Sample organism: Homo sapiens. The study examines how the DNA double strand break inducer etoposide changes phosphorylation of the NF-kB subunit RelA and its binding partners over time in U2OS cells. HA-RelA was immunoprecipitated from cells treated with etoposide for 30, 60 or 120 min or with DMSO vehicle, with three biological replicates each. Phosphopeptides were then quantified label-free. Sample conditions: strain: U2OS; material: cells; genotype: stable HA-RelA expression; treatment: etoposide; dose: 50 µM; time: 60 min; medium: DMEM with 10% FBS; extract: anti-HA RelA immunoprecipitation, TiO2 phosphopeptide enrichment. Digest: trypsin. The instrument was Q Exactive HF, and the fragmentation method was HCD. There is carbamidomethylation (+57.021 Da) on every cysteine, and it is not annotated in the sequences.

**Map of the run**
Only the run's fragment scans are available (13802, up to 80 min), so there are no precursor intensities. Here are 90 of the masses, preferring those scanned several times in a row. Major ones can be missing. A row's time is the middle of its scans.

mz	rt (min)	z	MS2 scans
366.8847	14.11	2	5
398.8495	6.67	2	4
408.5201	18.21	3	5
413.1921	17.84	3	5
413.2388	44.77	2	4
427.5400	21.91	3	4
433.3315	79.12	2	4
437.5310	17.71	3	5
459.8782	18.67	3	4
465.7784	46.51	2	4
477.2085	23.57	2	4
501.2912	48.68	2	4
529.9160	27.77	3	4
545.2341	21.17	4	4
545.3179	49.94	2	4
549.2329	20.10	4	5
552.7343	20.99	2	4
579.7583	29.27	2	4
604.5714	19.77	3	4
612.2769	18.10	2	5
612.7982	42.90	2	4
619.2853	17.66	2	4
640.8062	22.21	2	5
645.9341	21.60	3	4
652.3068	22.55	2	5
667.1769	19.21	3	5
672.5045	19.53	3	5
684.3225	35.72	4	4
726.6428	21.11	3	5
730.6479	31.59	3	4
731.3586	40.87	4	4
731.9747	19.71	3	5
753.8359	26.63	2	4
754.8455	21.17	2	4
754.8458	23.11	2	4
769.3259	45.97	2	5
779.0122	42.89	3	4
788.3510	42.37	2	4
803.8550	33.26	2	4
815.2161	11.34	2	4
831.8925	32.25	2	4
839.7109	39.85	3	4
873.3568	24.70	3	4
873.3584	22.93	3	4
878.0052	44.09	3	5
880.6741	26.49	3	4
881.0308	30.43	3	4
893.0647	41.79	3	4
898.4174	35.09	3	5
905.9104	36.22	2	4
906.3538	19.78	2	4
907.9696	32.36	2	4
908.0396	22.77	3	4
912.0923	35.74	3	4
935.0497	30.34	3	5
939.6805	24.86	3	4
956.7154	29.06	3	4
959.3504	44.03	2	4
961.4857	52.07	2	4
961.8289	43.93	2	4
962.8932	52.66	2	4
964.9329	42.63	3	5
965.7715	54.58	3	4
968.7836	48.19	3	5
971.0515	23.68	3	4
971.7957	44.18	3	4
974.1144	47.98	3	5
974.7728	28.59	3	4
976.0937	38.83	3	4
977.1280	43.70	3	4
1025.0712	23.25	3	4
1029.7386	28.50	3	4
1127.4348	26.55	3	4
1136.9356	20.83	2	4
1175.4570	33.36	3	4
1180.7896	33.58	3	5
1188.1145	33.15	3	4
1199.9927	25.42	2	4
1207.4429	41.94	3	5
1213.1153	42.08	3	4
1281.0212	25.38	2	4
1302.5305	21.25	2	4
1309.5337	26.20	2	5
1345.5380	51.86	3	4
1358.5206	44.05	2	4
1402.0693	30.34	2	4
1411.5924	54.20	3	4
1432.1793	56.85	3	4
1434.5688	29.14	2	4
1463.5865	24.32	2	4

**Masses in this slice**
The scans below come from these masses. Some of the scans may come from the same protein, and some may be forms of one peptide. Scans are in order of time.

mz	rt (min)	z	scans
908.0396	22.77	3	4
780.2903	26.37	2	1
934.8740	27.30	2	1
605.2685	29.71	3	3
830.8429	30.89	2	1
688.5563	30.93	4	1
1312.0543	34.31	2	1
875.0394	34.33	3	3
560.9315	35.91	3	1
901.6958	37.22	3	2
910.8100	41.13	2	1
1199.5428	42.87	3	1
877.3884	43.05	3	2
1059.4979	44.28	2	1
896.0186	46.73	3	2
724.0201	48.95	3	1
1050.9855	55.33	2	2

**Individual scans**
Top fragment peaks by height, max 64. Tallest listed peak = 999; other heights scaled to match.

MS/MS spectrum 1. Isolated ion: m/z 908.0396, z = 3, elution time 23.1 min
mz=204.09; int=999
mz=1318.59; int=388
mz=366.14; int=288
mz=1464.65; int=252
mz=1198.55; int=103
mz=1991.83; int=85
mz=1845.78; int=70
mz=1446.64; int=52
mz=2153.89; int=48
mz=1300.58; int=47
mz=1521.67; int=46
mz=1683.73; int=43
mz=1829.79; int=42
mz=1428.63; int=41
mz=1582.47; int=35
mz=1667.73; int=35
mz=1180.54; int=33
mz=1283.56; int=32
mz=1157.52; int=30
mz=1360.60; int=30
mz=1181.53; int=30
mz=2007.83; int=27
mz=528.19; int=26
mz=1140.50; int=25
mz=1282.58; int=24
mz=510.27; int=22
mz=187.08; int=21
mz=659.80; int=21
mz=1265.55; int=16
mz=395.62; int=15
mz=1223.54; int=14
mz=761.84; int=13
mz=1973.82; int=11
Best candidate: no peptide assigned

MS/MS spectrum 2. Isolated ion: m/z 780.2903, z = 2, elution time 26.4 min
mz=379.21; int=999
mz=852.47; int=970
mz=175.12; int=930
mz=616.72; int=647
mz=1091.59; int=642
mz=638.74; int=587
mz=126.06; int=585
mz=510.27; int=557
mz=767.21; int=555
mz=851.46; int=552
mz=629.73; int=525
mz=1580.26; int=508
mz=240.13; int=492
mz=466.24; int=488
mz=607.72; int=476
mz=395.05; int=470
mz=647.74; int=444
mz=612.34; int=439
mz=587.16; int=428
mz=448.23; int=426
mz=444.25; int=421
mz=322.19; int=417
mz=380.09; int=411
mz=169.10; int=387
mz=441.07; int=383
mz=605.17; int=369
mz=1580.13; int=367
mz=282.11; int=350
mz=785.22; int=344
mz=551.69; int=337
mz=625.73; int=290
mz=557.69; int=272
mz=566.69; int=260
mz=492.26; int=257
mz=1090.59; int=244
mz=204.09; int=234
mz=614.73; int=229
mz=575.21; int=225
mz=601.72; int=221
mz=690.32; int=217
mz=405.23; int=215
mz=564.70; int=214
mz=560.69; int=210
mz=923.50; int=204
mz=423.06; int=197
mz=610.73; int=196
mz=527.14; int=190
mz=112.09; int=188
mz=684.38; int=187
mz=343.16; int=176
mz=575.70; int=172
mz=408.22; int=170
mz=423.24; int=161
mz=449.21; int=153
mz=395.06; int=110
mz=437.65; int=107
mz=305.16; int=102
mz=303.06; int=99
Best candidate: unidentified

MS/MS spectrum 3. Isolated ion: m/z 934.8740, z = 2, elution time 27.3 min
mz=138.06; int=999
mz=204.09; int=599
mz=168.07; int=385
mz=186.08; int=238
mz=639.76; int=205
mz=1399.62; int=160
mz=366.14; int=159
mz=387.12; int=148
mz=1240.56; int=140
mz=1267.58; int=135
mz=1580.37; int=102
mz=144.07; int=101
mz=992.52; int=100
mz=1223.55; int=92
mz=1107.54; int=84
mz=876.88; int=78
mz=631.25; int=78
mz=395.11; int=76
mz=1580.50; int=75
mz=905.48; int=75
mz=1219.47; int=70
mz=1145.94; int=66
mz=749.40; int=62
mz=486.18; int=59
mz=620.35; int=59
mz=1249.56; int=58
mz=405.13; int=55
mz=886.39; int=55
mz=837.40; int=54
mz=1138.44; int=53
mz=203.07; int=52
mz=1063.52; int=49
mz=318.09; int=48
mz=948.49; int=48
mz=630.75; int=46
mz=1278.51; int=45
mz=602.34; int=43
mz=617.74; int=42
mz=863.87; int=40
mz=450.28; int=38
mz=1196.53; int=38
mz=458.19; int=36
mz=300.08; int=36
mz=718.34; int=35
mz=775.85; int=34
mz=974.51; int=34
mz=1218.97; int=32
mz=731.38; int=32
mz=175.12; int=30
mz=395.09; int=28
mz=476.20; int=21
Best candidate: DSDSVCDSGVETS[+79.9663]FRK, moderate, 70%; DSDSVCDSGVET[+79.9663]SFRK, very weak, 25%
Protein: Nuclear factor NF-kappa-B p105 subunit (NFKB1, P19838)
Peak identities (top candidate): {"y3 +FRK": 450.28, "y5 +TS[+79.9663]": 718.34, "b2 +DS": 203.07, "b3 +D": 318.09, "b4 +S": 405.13, "y5-H3PO4": 620.35, "y6-H3PO4": 749.40, "y8-H3PO4": 905.48, "y9-H3PO4": 992.52, "y10-H3PO4": 1107.54, "y11-H3PO4": 1267.58, "b3-H2O": 300.08, "b4-H2O": 387.12, "b5-H2O": 486.18}

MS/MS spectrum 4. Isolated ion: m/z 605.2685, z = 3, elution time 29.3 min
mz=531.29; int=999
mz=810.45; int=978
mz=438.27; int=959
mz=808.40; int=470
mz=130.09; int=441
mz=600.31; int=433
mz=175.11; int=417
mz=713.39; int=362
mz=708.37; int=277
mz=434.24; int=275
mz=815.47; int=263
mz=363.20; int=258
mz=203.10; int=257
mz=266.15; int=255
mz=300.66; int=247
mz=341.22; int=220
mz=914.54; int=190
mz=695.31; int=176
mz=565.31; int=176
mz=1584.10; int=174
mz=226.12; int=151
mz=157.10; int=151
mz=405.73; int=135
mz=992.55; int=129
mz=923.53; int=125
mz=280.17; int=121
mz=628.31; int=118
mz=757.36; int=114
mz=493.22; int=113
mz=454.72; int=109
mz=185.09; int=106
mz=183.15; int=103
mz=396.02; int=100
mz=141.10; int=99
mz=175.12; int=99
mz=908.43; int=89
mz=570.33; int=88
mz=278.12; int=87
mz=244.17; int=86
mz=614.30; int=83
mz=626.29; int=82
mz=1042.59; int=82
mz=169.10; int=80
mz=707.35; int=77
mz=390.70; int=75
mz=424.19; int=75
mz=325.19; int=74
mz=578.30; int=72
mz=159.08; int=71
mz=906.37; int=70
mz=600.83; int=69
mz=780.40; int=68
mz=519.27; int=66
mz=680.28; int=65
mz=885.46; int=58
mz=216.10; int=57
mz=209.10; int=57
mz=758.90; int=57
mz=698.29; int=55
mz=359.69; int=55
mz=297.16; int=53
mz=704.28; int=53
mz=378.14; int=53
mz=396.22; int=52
Best candidate: TTSQAHS[+79.9663]LPLS[+79.9663]PASTR, very strong, 98%
Protein: Nuclear factor NF-kappa-B p105 subunit (NFKB1, P19838)
Peak identities: {"y1 +R": 175.12, "y3 +ST": 363.20, "y4 +A": 434.24, "y5 +P": 531.29, "y5 2+": 266.15, "y6 +S[+79.9663]": 698.29, "y8 +PL": 908.43, "y8 2+": 454.72, "b2 +TT": 203.10, "b6": 626.29, "b8 +S[+79.9663]L": 906.37, "y6-H3PO4": 600.31, "y6-H2O": 680.28, "y6-H3PO4 2+": 300.66, "y7-H3PO4": 713.39, "y8-H3PO4": 810.45, "y8-H3PO4 2+": 405.73, "y9-H3PO4": 923.53, "y11-H3PO4 2+": 614.30, "y14-H3PO4 2+": 757.36, "b2-H2O": 185.09, "b7-H3PO4": 695.31, "b8-H3PO4": 808.40, "b9-H2O 2+": 493.22, "a2": 175.11, "internal-AS": 159.08, "internal-AH": 209.10, "internal-SQ": 216.10, "internal-S[+79.9663]LP": 378.14, "internal-SQAH": 424.19}
Probable co-eluting peptide: APQVYTIPPPK/2 at m/z 605.85, with b2 169.10, y2 244.17, b3 297.16, y3 341.22, b4 396.22, y4 438.27, y7 815.47, y8 914.54, y9 1042.59

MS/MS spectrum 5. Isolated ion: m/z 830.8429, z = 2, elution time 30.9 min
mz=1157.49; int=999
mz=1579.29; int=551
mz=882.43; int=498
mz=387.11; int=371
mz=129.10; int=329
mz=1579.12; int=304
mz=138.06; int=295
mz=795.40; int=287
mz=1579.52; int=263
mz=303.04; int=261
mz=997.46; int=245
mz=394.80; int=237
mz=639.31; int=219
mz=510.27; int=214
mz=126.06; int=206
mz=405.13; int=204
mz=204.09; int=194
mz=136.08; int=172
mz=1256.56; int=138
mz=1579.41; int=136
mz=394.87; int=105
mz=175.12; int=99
Best candidate: DSDSVCDSGVETSFR, very strong, 99%
Protein: Nuclear factor NF-kappa-B p105 subunit (NFKB1, P19838)
Peak identities: {"y1 +R": 175.12, "y4 +TSF": 510.27, "y5 +E": 639.31, "y7 +GV": 795.40, "y8 +S": 882.43, "y9 +D": 997.46, "y10 +C": 1157.49, "y11 +V": 1256.56, "b4": 405.13, "b4-H2O": 387.11}

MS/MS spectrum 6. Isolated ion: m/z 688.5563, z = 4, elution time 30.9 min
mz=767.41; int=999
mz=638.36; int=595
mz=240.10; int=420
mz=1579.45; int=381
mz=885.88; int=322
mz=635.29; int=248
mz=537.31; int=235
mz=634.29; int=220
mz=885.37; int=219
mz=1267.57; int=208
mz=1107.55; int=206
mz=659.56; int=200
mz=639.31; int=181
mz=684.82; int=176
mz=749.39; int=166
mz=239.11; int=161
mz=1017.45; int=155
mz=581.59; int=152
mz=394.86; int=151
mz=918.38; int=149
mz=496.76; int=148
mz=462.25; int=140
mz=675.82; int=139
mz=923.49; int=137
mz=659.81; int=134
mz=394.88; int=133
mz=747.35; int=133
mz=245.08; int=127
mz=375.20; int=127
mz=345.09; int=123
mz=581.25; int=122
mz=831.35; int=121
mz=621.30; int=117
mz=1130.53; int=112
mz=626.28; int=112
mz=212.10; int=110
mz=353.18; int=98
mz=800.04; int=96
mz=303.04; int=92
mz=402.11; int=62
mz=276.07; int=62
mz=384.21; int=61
Best candidate: QQIDELRDSDSVCDS[+79.9663]GVETSFRK, strong, 85%
Protein: Nuclear factor NF-kappa-B p105 subunit (NFKB1, P19838)
Peak identities: {"y4": 537.31, "y5 +T": 638.36, "y6 +E": 767.41, "y6 2+": 384.21, "y8 +GV": 923.49, "y8 2+": 462.25, "y6-H2O": 749.39, "y6-H2O 2+": 375.20, "y9-H3PO4 2+": 496.76, "y10-H3PO4": 1107.55, "y11-H3PO4": 1267.57, "y11-H3PO4 2+": 634.29, "b2-H2O": 239.11, "b2-NH3": 240.10, "b3-NH3": 353.18, "b11-H2O 2+": 635.29, "b12-H2O 2+": 684.82, "internal-DE": 245.08, "internal-CD": 276.07}

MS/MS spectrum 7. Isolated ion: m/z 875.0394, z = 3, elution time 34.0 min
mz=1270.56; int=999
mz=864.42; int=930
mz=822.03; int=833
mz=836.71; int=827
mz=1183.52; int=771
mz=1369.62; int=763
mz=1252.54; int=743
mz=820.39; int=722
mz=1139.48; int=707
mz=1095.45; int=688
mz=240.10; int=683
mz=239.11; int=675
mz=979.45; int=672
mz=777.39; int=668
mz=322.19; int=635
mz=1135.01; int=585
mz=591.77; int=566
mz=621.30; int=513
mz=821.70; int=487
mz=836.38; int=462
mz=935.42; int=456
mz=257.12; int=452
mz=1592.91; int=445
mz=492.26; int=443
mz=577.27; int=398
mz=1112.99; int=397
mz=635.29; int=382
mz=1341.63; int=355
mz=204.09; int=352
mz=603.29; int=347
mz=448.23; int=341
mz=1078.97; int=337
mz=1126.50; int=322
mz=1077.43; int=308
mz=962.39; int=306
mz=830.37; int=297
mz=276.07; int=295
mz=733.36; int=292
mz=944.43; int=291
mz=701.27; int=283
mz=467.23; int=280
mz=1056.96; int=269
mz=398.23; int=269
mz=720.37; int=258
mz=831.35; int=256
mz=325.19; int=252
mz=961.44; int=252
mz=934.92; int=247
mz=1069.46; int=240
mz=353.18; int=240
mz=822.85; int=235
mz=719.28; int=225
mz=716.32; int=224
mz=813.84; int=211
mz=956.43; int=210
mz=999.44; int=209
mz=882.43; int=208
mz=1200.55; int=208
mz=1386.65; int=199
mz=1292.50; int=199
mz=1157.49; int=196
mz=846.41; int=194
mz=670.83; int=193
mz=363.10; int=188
Best candidate: QQIDELRDSDSVCDSGVETS[+79.9663]FR, strong, 95%
Protein: Nuclear factor NF-kappa-B p105 subunit (NFKB1, P19838)
Peak identities: {"y2 +FR": 322.19, "y5 +ETS[+79.9663]": 719.28, "y8 +SGV": 962.39, "y9 +D": 1077.43, "b2 +QQ": 257.12, "b10": 1200.55, "b12 +SV": 1386.65, "b14 2+ +CD": 831.35, "y4-H3PO4": 492.26, "y5-H3PO4": 621.30, "y5-H2O": 701.27, "y6-H3PO4": 720.37, "y7-H3PO4": 777.39, "y8-H3PO4": 864.42, "y9-H3PO4": 979.45, "y10-H3PO4": 1139.48, "y17-H3PO4 2+": 956.43, "y20-H3PO4 2+": 1135.01, "b2-H2O": 239.11, "b2-NH3": 240.10, "b3-NH3": 353.18, "b4-H2O": 467.23, "b10-NH3": 1183.52, "b10-H2O 2+": 591.77, "b11-NH3": 1270.56, "b11-H2O 2+": 635.29, "b12-NH3": 1369.62, "internal-CD": 276.07, "internal-CDS": 363.10}

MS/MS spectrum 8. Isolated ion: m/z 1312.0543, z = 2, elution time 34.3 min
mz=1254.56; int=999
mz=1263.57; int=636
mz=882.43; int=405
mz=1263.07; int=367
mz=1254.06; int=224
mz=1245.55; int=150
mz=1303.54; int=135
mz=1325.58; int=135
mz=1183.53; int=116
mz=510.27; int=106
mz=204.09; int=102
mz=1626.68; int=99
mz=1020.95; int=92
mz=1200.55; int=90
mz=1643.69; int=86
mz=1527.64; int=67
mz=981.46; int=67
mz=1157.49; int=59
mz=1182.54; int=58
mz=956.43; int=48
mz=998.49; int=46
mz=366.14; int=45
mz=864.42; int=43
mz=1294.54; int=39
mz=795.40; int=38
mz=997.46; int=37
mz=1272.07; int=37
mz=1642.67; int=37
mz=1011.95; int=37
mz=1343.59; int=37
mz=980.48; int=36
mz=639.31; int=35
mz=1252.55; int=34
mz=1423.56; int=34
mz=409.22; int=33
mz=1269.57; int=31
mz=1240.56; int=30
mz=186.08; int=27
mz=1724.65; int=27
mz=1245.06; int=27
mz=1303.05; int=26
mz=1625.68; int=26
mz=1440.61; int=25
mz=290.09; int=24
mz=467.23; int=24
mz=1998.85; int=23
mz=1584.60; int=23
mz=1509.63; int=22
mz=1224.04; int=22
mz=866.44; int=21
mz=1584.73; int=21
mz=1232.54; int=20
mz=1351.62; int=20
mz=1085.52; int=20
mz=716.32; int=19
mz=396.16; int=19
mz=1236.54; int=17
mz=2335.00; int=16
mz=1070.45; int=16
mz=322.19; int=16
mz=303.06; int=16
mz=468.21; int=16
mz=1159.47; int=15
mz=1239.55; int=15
Compared with scan 6, the neutral mass is about 128.10 Da lighter. Moved by the same mass: scan 6's y4 to 409.22 (y3 here), y5 to 510.27 (y4 here), y6 to 639.31 (y5 here), y8 to 795.40 (y7 here).
Best candidate: QQIDELRDSDS[+79.9663]VCDSGVETSFR, very strong, 99%
Protein: Nuclear factor NF-kappa-B p105 subunit (NFKB1, P19838)
Peak identities: {"y2 +FR": 322.19, "y3 +S": 409.22, "y4 +T": 510.27, "y5 +E": 639.31, "y7 +GV": 795.40, "y8 +S": 882.43, "y9 +D": 997.46, "y10 +C": 1157.49, "y12 +S[+79.9663]V": 1423.56, "b8": 998.49, "b9 +S": 1085.52, "b10 +D": 1200.55, "y8-H2O": 864.42, "y12-H3PO4": 1325.58, "y13-H3PO4": 1440.61, "y14-H3PO4": 1527.64, "y15-H3PO4": 1642.67, "y17-H3PO4 2+": 956.43, "y18-H3PO4 2+": 1020.95, "b4-H2O": 467.23, "b4-NH3": 468.21, "b7-NH3": 866.44, "b8-H2O": 980.48, "b8-NH3": 981.46, "b10-H2O": 1182.54, "b10-NH3": 1183.53, "b11-H3PO4": 1269.57, "b14-H3PO4": 1643.69, "b14-NH3": 1724.65, "precursor-H3PO4 2+": 1263.07, "precursor-H2O 2+": 1303.05, "precursor-NH3 2+": 1303.54, "precursor-H3PO4 2+ 13C": 1263.57}

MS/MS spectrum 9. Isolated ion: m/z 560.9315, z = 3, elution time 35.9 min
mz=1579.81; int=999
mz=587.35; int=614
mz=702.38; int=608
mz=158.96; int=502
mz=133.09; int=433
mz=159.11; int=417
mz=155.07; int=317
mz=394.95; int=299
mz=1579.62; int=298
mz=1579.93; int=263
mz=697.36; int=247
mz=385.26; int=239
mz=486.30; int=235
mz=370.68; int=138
Best candidate: DCRS[+79.9663]PGLLDTTPIR, strong, 90%
Protein: Structure-specific endonuclease subunit SLX4 (SLX4, Q8IY92)
Peak identities: {"y3 +PIR": 385.26, "y4 +T": 486.30, "y5 +T": 587.35, "y6 +D": 702.38}

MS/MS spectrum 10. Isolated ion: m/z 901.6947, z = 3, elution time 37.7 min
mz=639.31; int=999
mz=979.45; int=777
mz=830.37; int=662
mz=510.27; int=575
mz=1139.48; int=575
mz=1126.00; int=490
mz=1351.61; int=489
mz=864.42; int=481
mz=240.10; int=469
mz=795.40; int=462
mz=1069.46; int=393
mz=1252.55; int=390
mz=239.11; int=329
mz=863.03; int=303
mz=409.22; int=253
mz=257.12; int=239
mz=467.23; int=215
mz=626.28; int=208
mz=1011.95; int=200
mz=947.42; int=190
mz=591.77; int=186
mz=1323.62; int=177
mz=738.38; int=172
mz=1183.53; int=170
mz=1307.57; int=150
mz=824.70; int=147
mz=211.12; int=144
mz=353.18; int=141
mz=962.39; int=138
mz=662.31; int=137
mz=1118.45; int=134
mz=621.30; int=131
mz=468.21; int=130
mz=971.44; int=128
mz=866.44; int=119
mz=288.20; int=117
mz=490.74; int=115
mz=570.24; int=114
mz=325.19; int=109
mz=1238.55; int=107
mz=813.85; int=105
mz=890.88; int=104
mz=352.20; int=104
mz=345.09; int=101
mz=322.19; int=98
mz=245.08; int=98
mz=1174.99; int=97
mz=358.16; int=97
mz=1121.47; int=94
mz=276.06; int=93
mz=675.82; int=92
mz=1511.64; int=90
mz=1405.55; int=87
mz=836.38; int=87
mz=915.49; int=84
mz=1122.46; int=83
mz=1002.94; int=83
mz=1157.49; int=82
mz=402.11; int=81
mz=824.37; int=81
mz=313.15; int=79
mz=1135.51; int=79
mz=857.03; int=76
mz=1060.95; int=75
Compared with scan 7, the neutral mass is about 79.97 Da heavier. The peaks in common include that scan's b2, y2 and y8.
Best candidate: QQIDELRDSDS[+79.9663]VCDS[+79.9663]GVETSFR, moderate, 65%; QQIDELRDS[+79.9663]DSVCDS[+79.9663]GVETSFR, very weak, 30%
Protein: Nuclear factor NF-kappa-B p105 subunit (NFKB1, P19838)
Peak identities (top candidate): {"y2 +FR": 322.19, "y3 +S": 409.22, "y4 +T": 510.27, "y5 +E": 639.31, "y6 +V": 738.38, "y7 +G": 795.40, "y8 +S[+79.9663]": 962.39, "b2 +QQ": 257.12, "y5-H2O": 621.30, "y8-H3PO4": 864.42, "y9-H3PO4": 979.45, "y10-H3PO4": 1139.48, "y10-H3PO4 2+": 570.24, "y11-H3PO4": 1238.55, "y12-H3PO4": 1405.55, "y19-H3PO4 2+": 1118.45, "y20-H3PO4 2+": 1174.99, "b2-H2O": 239.11, "b2-NH3": 240.10, "b3-H2O": 352.20, "b3-NH3": 353.18, "b4-H2O": 467.23, "b4-NH3": 468.21, "b7-NH3": 866.44, "b8-H2O 2+": 490.74, "b10-NH3": 1183.53, "b10-H2O 2+": 591.77, "internal-DE": 245.08, "internal-CD": 276.06, "internal-IDE": 358.16}

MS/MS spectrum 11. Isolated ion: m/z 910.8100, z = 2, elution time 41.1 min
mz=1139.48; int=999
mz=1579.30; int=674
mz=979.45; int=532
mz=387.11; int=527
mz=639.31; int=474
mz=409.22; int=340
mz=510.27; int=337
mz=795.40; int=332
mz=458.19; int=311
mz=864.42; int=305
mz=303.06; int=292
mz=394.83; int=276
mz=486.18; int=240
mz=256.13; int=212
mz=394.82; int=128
Compared with scan 5, the neutral mass is about 159.93 Da heavier. The peaks in common include scan 5's y4, y5 and y7.
Best candidate: DSDS[+79.9663]VCDS[+79.9663]GVETSFR, weak, 50%; DS[+79.9663]DSVCDS[+79.9663]GVETSFR, weak, 50%
Protein: Nuclear factor NF-kappa-B p105 subunit (NFKB1, P19838)
Peak identities (top candidate): {"y3 +SFR": 409.22, "y4 +T": 510.27, "y5 +E": 639.31, "y7 +GV": 795.40, "y8-H3PO4": 864.42, "y9-H3PO4": 979.45, "y10-H3PO4": 1139.48, "b4-H3PO4": 387.11, "b5-H3PO4": 486.18}

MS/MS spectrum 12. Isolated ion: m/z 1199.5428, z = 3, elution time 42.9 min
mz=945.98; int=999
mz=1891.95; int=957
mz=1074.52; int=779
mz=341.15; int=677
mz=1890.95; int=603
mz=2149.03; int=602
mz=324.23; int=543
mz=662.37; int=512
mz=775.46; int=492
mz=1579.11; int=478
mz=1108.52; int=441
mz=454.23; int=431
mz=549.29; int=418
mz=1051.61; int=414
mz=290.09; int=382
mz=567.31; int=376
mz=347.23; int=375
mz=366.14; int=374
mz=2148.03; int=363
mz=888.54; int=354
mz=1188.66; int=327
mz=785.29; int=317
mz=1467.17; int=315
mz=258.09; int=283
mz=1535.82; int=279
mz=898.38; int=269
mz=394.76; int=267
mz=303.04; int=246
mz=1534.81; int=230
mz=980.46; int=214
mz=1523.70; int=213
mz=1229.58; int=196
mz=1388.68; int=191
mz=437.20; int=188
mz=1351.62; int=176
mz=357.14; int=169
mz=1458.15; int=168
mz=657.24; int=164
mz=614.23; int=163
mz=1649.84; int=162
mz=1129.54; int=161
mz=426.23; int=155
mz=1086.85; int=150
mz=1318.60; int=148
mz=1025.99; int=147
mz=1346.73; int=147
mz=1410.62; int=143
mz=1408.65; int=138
Best candidate: NEPIIIS[+79.9663]DDDEQPCPGSDTSSAHYIILSDSLK, very strong, 99%
Protein: E3 ubiquitin-protein ligase SHPRH (SHPRH, Q149N8)
Peak identities: {"y3 +SLK": 347.23, "y5 +SD": 549.29, "y6 +L": 662.37, "y7 +I": 775.46, "y8 +I": 888.54, "y9 +Y": 1051.61, "y10 +H": 1188.66, "y12 +SA": 1346.73, "y14 +TS": 1534.81, "y15 +D": 1649.84, "y18 +PGS": 1890.95, "y18 2+": 945.98, "y19 2+ +C": 1025.99, "y20 +P": 2148.03, "y20 2+": 1074.52, "b3 +NEP": 341.15, "b4 +I": 454.23, "b5 +I": 567.31, "y21-H2O 2+": 1129.54, "b4-NH3": 437.20, "a4": 426.23, "internal-PC": 258.09, "internal-PII": 324.23, "internal-PGSD": 357.14, "internal-PCPGSD": 614.23, "y14 13C": 1535.82, "y18 13C": 1891.95, "y20 13C": 2149.03}

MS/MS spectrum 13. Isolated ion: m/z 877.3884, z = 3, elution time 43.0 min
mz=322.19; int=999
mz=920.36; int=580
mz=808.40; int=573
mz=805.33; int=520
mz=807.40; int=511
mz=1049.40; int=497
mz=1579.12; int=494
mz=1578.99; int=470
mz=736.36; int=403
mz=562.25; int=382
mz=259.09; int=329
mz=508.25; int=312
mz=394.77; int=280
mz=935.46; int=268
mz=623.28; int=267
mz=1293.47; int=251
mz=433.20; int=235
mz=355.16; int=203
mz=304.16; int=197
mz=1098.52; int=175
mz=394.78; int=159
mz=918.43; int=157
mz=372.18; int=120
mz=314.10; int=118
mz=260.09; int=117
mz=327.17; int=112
Best candidate: KPALGFY[+79.9663]DTSEENYQALDADFR, weak, 50%; KPALGFYDTS[+79.9663]EENYQALDADFR, very weak, 25%; KPALGFYDT[+79.9663]SEENYQALDADFR, very weak, 15%
Protein: Cell division cycle 5-like protein (CDC5L, Q99459)
Peak identities (top candidate): {"y2 +FR": 322.19, "y4 +AD": 508.25, "y5 +D": 623.28, "y6 +L": 736.36, "y7 +A": 807.40, "y8 +Q": 935.46, "y9 +Y": 1098.52, "y8-NH3": 918.43}

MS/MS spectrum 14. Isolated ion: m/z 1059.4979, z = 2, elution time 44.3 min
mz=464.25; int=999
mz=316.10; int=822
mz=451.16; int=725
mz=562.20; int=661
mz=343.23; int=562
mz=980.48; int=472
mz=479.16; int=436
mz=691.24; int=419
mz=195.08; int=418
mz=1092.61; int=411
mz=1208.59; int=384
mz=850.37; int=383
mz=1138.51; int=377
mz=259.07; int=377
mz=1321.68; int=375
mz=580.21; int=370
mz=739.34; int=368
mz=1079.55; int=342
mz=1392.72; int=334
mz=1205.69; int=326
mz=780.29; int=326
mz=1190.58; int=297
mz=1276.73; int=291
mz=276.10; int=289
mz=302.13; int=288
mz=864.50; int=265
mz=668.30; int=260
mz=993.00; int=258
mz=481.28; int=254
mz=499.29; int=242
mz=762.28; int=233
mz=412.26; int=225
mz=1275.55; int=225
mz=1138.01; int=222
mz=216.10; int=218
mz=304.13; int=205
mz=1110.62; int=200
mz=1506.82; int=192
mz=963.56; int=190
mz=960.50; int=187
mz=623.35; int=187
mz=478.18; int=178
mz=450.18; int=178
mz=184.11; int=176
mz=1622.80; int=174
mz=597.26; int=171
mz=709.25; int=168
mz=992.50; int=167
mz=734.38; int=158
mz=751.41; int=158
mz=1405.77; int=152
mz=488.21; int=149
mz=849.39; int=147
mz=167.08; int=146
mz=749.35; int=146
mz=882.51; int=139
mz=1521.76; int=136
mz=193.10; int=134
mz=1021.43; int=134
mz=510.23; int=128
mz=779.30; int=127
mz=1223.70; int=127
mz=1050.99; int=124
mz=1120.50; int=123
Best candidate: QM[+15.9949]GYTEAIEVIQAASS[+79.9663]PVK, very strong, 99%
Protein: Nuclear factor NF-kappa-B p105 subunit (NFKB1, P19838)
Peak identities: {"y3 +PVK": 343.23, "y4 +S[+79.9663]": 510.23, "y5 +S": 597.26, "y6 +A": 668.30, "y7 +A": 739.34, "y9 +IQ": 980.48, "y10 +V": 1079.55, "y11 +E": 1208.59, "y12 +I": 1321.68, "y13 +A": 1392.72, "y14 +E": 1521.76, "y15 +T": 1622.80, "b2 +QM[+15.9949]": 276.10, "b10": 1138.51, "y4-H3PO4": 412.26, "y5-H3PO4": 499.29, "y8-H2O": 849.39, "y8-NH3": 850.37, "y9-H3PO4": 882.51, "y11-H3PO4": 1110.62, "y11-H2O": 1190.58, "y12-H3PO4": 1223.70, "b2-NH3": 259.07, "b3-NH3": 316.10, "b4-H2O": 478.18, "b4-NH3": 479.16, "b5-NH3": 580.21, "b6-NH3": 709.25, "b7-H2O": 779.30, "b7-NH3": 780.29, "b9-H2O": 1021.43, "b10-H2O": 1120.50, "internal-TEA": 302.13}

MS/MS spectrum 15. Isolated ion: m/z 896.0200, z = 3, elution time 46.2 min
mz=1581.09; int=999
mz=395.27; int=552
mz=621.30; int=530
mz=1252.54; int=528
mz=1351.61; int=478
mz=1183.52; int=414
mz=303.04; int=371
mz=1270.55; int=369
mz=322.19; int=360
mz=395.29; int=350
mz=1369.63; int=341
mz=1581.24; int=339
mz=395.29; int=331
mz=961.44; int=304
Best candidate: [-17.0265]-QQIDELRDSDSVCDS[+79.9663]GVETS[+79.9663]FR, weak, 50%; [-17.0265]-QQIDELRDSDSVCDS[+79.9663]GVET[+79.9663]SFR, very weak, 10%
Protein: Nuclear factor NF-kappa-B p105 subunit (NFKB1, P19838), if the peptide is right
Peak identities (top candidate): {"y2 +FR": 322.19, "b10": 1183.52, "b11 +S": 1270.55, "b12 +V": 1369.63, "y5-H3PO4": 621.30, "b11-H2O": 1252.54, "b12-H2O": 1351.61}

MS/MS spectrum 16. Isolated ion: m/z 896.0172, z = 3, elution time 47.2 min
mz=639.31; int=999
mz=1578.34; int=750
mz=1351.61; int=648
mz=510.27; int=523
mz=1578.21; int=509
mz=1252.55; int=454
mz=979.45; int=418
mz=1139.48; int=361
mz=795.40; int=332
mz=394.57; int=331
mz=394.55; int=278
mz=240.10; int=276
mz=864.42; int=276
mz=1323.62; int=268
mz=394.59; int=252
Against scan 8, this peptide measures about 62.94 Da heavier. Recurring here: that scan's y4, y5 and y7.
Best candidate: [-17.0265]-QQIDELRDS[+79.9663]DSVCDS[+79.9663]GVETSFR, moderate, 65%; [-17.0265]-QQIDELRDSDS[+79.9663]VCDS[+79.9663]GVETSFR, very weak, 25%
Protein: Nuclear factor NF-kappa-B p105 subunit (NFKB1, P19838)
Peak identities (top candidate): {"y4": 510.27, "y5 +E": 639.31, "y7 +GV": 795.40, "b2 +[-17.0265]-QQ": 240.10, "y8-H3PO4": 864.42, "y9-H3PO4": 979.45, "y10-H3PO4": 1139.48, "b11-H3PO4": 1252.55, "b12-H3PO4": 1351.61}

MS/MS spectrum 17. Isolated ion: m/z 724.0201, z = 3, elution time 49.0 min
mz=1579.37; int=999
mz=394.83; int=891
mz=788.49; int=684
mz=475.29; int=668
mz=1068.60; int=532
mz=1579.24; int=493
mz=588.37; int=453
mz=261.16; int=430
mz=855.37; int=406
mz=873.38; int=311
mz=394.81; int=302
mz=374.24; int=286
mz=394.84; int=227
Best candidate: KLS[+79.9663]FTESLTS[+79.9663]GASLLTLNK, very weak, 25%; KLSFT[+79.9663]ESLTS[+79.9663]GASLLTLNK, very weak, 15%; KLS[+79.9663]FTESLT[+79.9663]SGASLLTLNK, very weak, 15%; KLSFTES[+79.9663]LTS[+79.9663]GASLLTLNK, very weak, 10%
Protein: Nuclear factor NF-kappa-B p105 subunit (NFKB1, P19838), if the peptide is right
Peak identities (top candidate): {"y2 +NK": 261.16, "y3 +L": 374.24, "y4 +T": 475.29, "y5 +L": 588.37, "y7 +SL": 788.49, "b7": 873.38, "b7-H2O": 855.37}

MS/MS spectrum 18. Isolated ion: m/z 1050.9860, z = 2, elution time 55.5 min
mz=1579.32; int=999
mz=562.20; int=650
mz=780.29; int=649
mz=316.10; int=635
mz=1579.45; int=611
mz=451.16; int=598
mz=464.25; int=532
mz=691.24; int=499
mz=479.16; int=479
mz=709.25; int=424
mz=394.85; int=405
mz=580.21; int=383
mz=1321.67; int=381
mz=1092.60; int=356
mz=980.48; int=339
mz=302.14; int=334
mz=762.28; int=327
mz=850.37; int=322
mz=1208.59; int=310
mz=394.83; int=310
Relative to scan 14, this peptide measures about 17.02 Da lighter. The peaks in common include scan 14's y9, y11 and y12.
Best candidate: [-17.0265]-QM[+15.9949]GYTEAIEVIQAASS[+79.9663]PVK, moderate, 70%; [-17.0265]-QM[+15.9949]GYTEAIEVIQAAS[+79.9663]SPVK, very weak, 20%
Protein: Nuclear factor NF-kappa-B p105 subunit (NFKB1, P19838)
Peak identities (top candidate): {"y9": 980.48, "y11 +EV": 1208.59, "y12 +I": 1321.67, "b3 +[-17.0265]-QM[+15.9949]G": 316.10, "b4 +Y": 479.16, "b5 +T": 580.21, "b6 +E": 709.25, "b7 +A": 780.29, "y8-NH3": 850.37, "b5-H2O": 562.20, "b6-H2O": 691.24, "b7-H2O": 762.28, "a4": 451.16, "internal-TEA": 302.14}

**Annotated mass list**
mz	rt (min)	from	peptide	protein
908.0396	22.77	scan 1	not assigned	-
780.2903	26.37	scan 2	not assigned	-
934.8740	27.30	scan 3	DSDSVCDSGVETS[+79.9663]FRK (site uncertain)	NFKB1
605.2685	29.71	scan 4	TTSQAHS[+79.9663]LPLS[+79.9663]PASTR	NFKB1
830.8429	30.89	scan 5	DSDSVCDSGVETSFR	NFKB1
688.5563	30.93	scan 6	QQIDELRDSDSVCDS[+79.9663]GVETSFRK	NFKB1
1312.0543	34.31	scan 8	QQIDELRDSDS[+79.9663]VCDSGVETSFR	NFKB1
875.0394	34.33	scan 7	QQIDELRDSDSVCDSGVETS[+79.9663]FR	NFKB1
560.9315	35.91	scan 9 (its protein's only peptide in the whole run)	DCRS[+79.9663]PGLLDTTPIR	SLX4 (rests on one peptide)
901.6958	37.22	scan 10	QQIDELRDSDS[+79.9663]VCDS[+79.9663]GVETSFR (site uncertain)	NFKB1
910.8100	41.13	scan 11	DSDS[+79.9663]VCDS[+79.9663]GVETSFR (site uncertain)	NFKB1
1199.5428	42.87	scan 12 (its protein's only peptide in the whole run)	NEPIIIS[+79.9663]DDDEQPCPGSDTSSAHYIILSDSLK	SHPRH (rests on one peptide)
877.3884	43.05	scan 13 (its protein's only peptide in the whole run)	KPALGFY[+79.9663]DTSEENYQALDADFR (site uncertain)	CDC5L (rests on one peptide)
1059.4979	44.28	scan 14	QM[+15.9949]GYTEAIEVIQAASS[+79.9663]PVK	NFKB1
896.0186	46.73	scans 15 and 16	[-17.0265]-QQIDELRDS[+79.9663]DSVCDS[+79.9663]GVETSFR (site uncertain)	NFKB1
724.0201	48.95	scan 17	KLS[+79.9663]FTESLTS[+79.9663]GASLLTLNK (only a guess)	NFKB1, if the peptide is right
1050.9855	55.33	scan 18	[-17.0265]-QM[+15.9949]GYTEAIEVIQAASS[+79.9663]PVK (site uncertain)	NFKB1

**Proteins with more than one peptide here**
- Scans 3, 4, 5, 6, 7, 8, 10, 11, 14, 16 and 18: 6 peptides of Nuclear factor NF-kappa-B p105 subunit (NFKB1, P19838). These scans cover residues 878-935 of its 968 residues. Scans 15 and 17 may belong here too.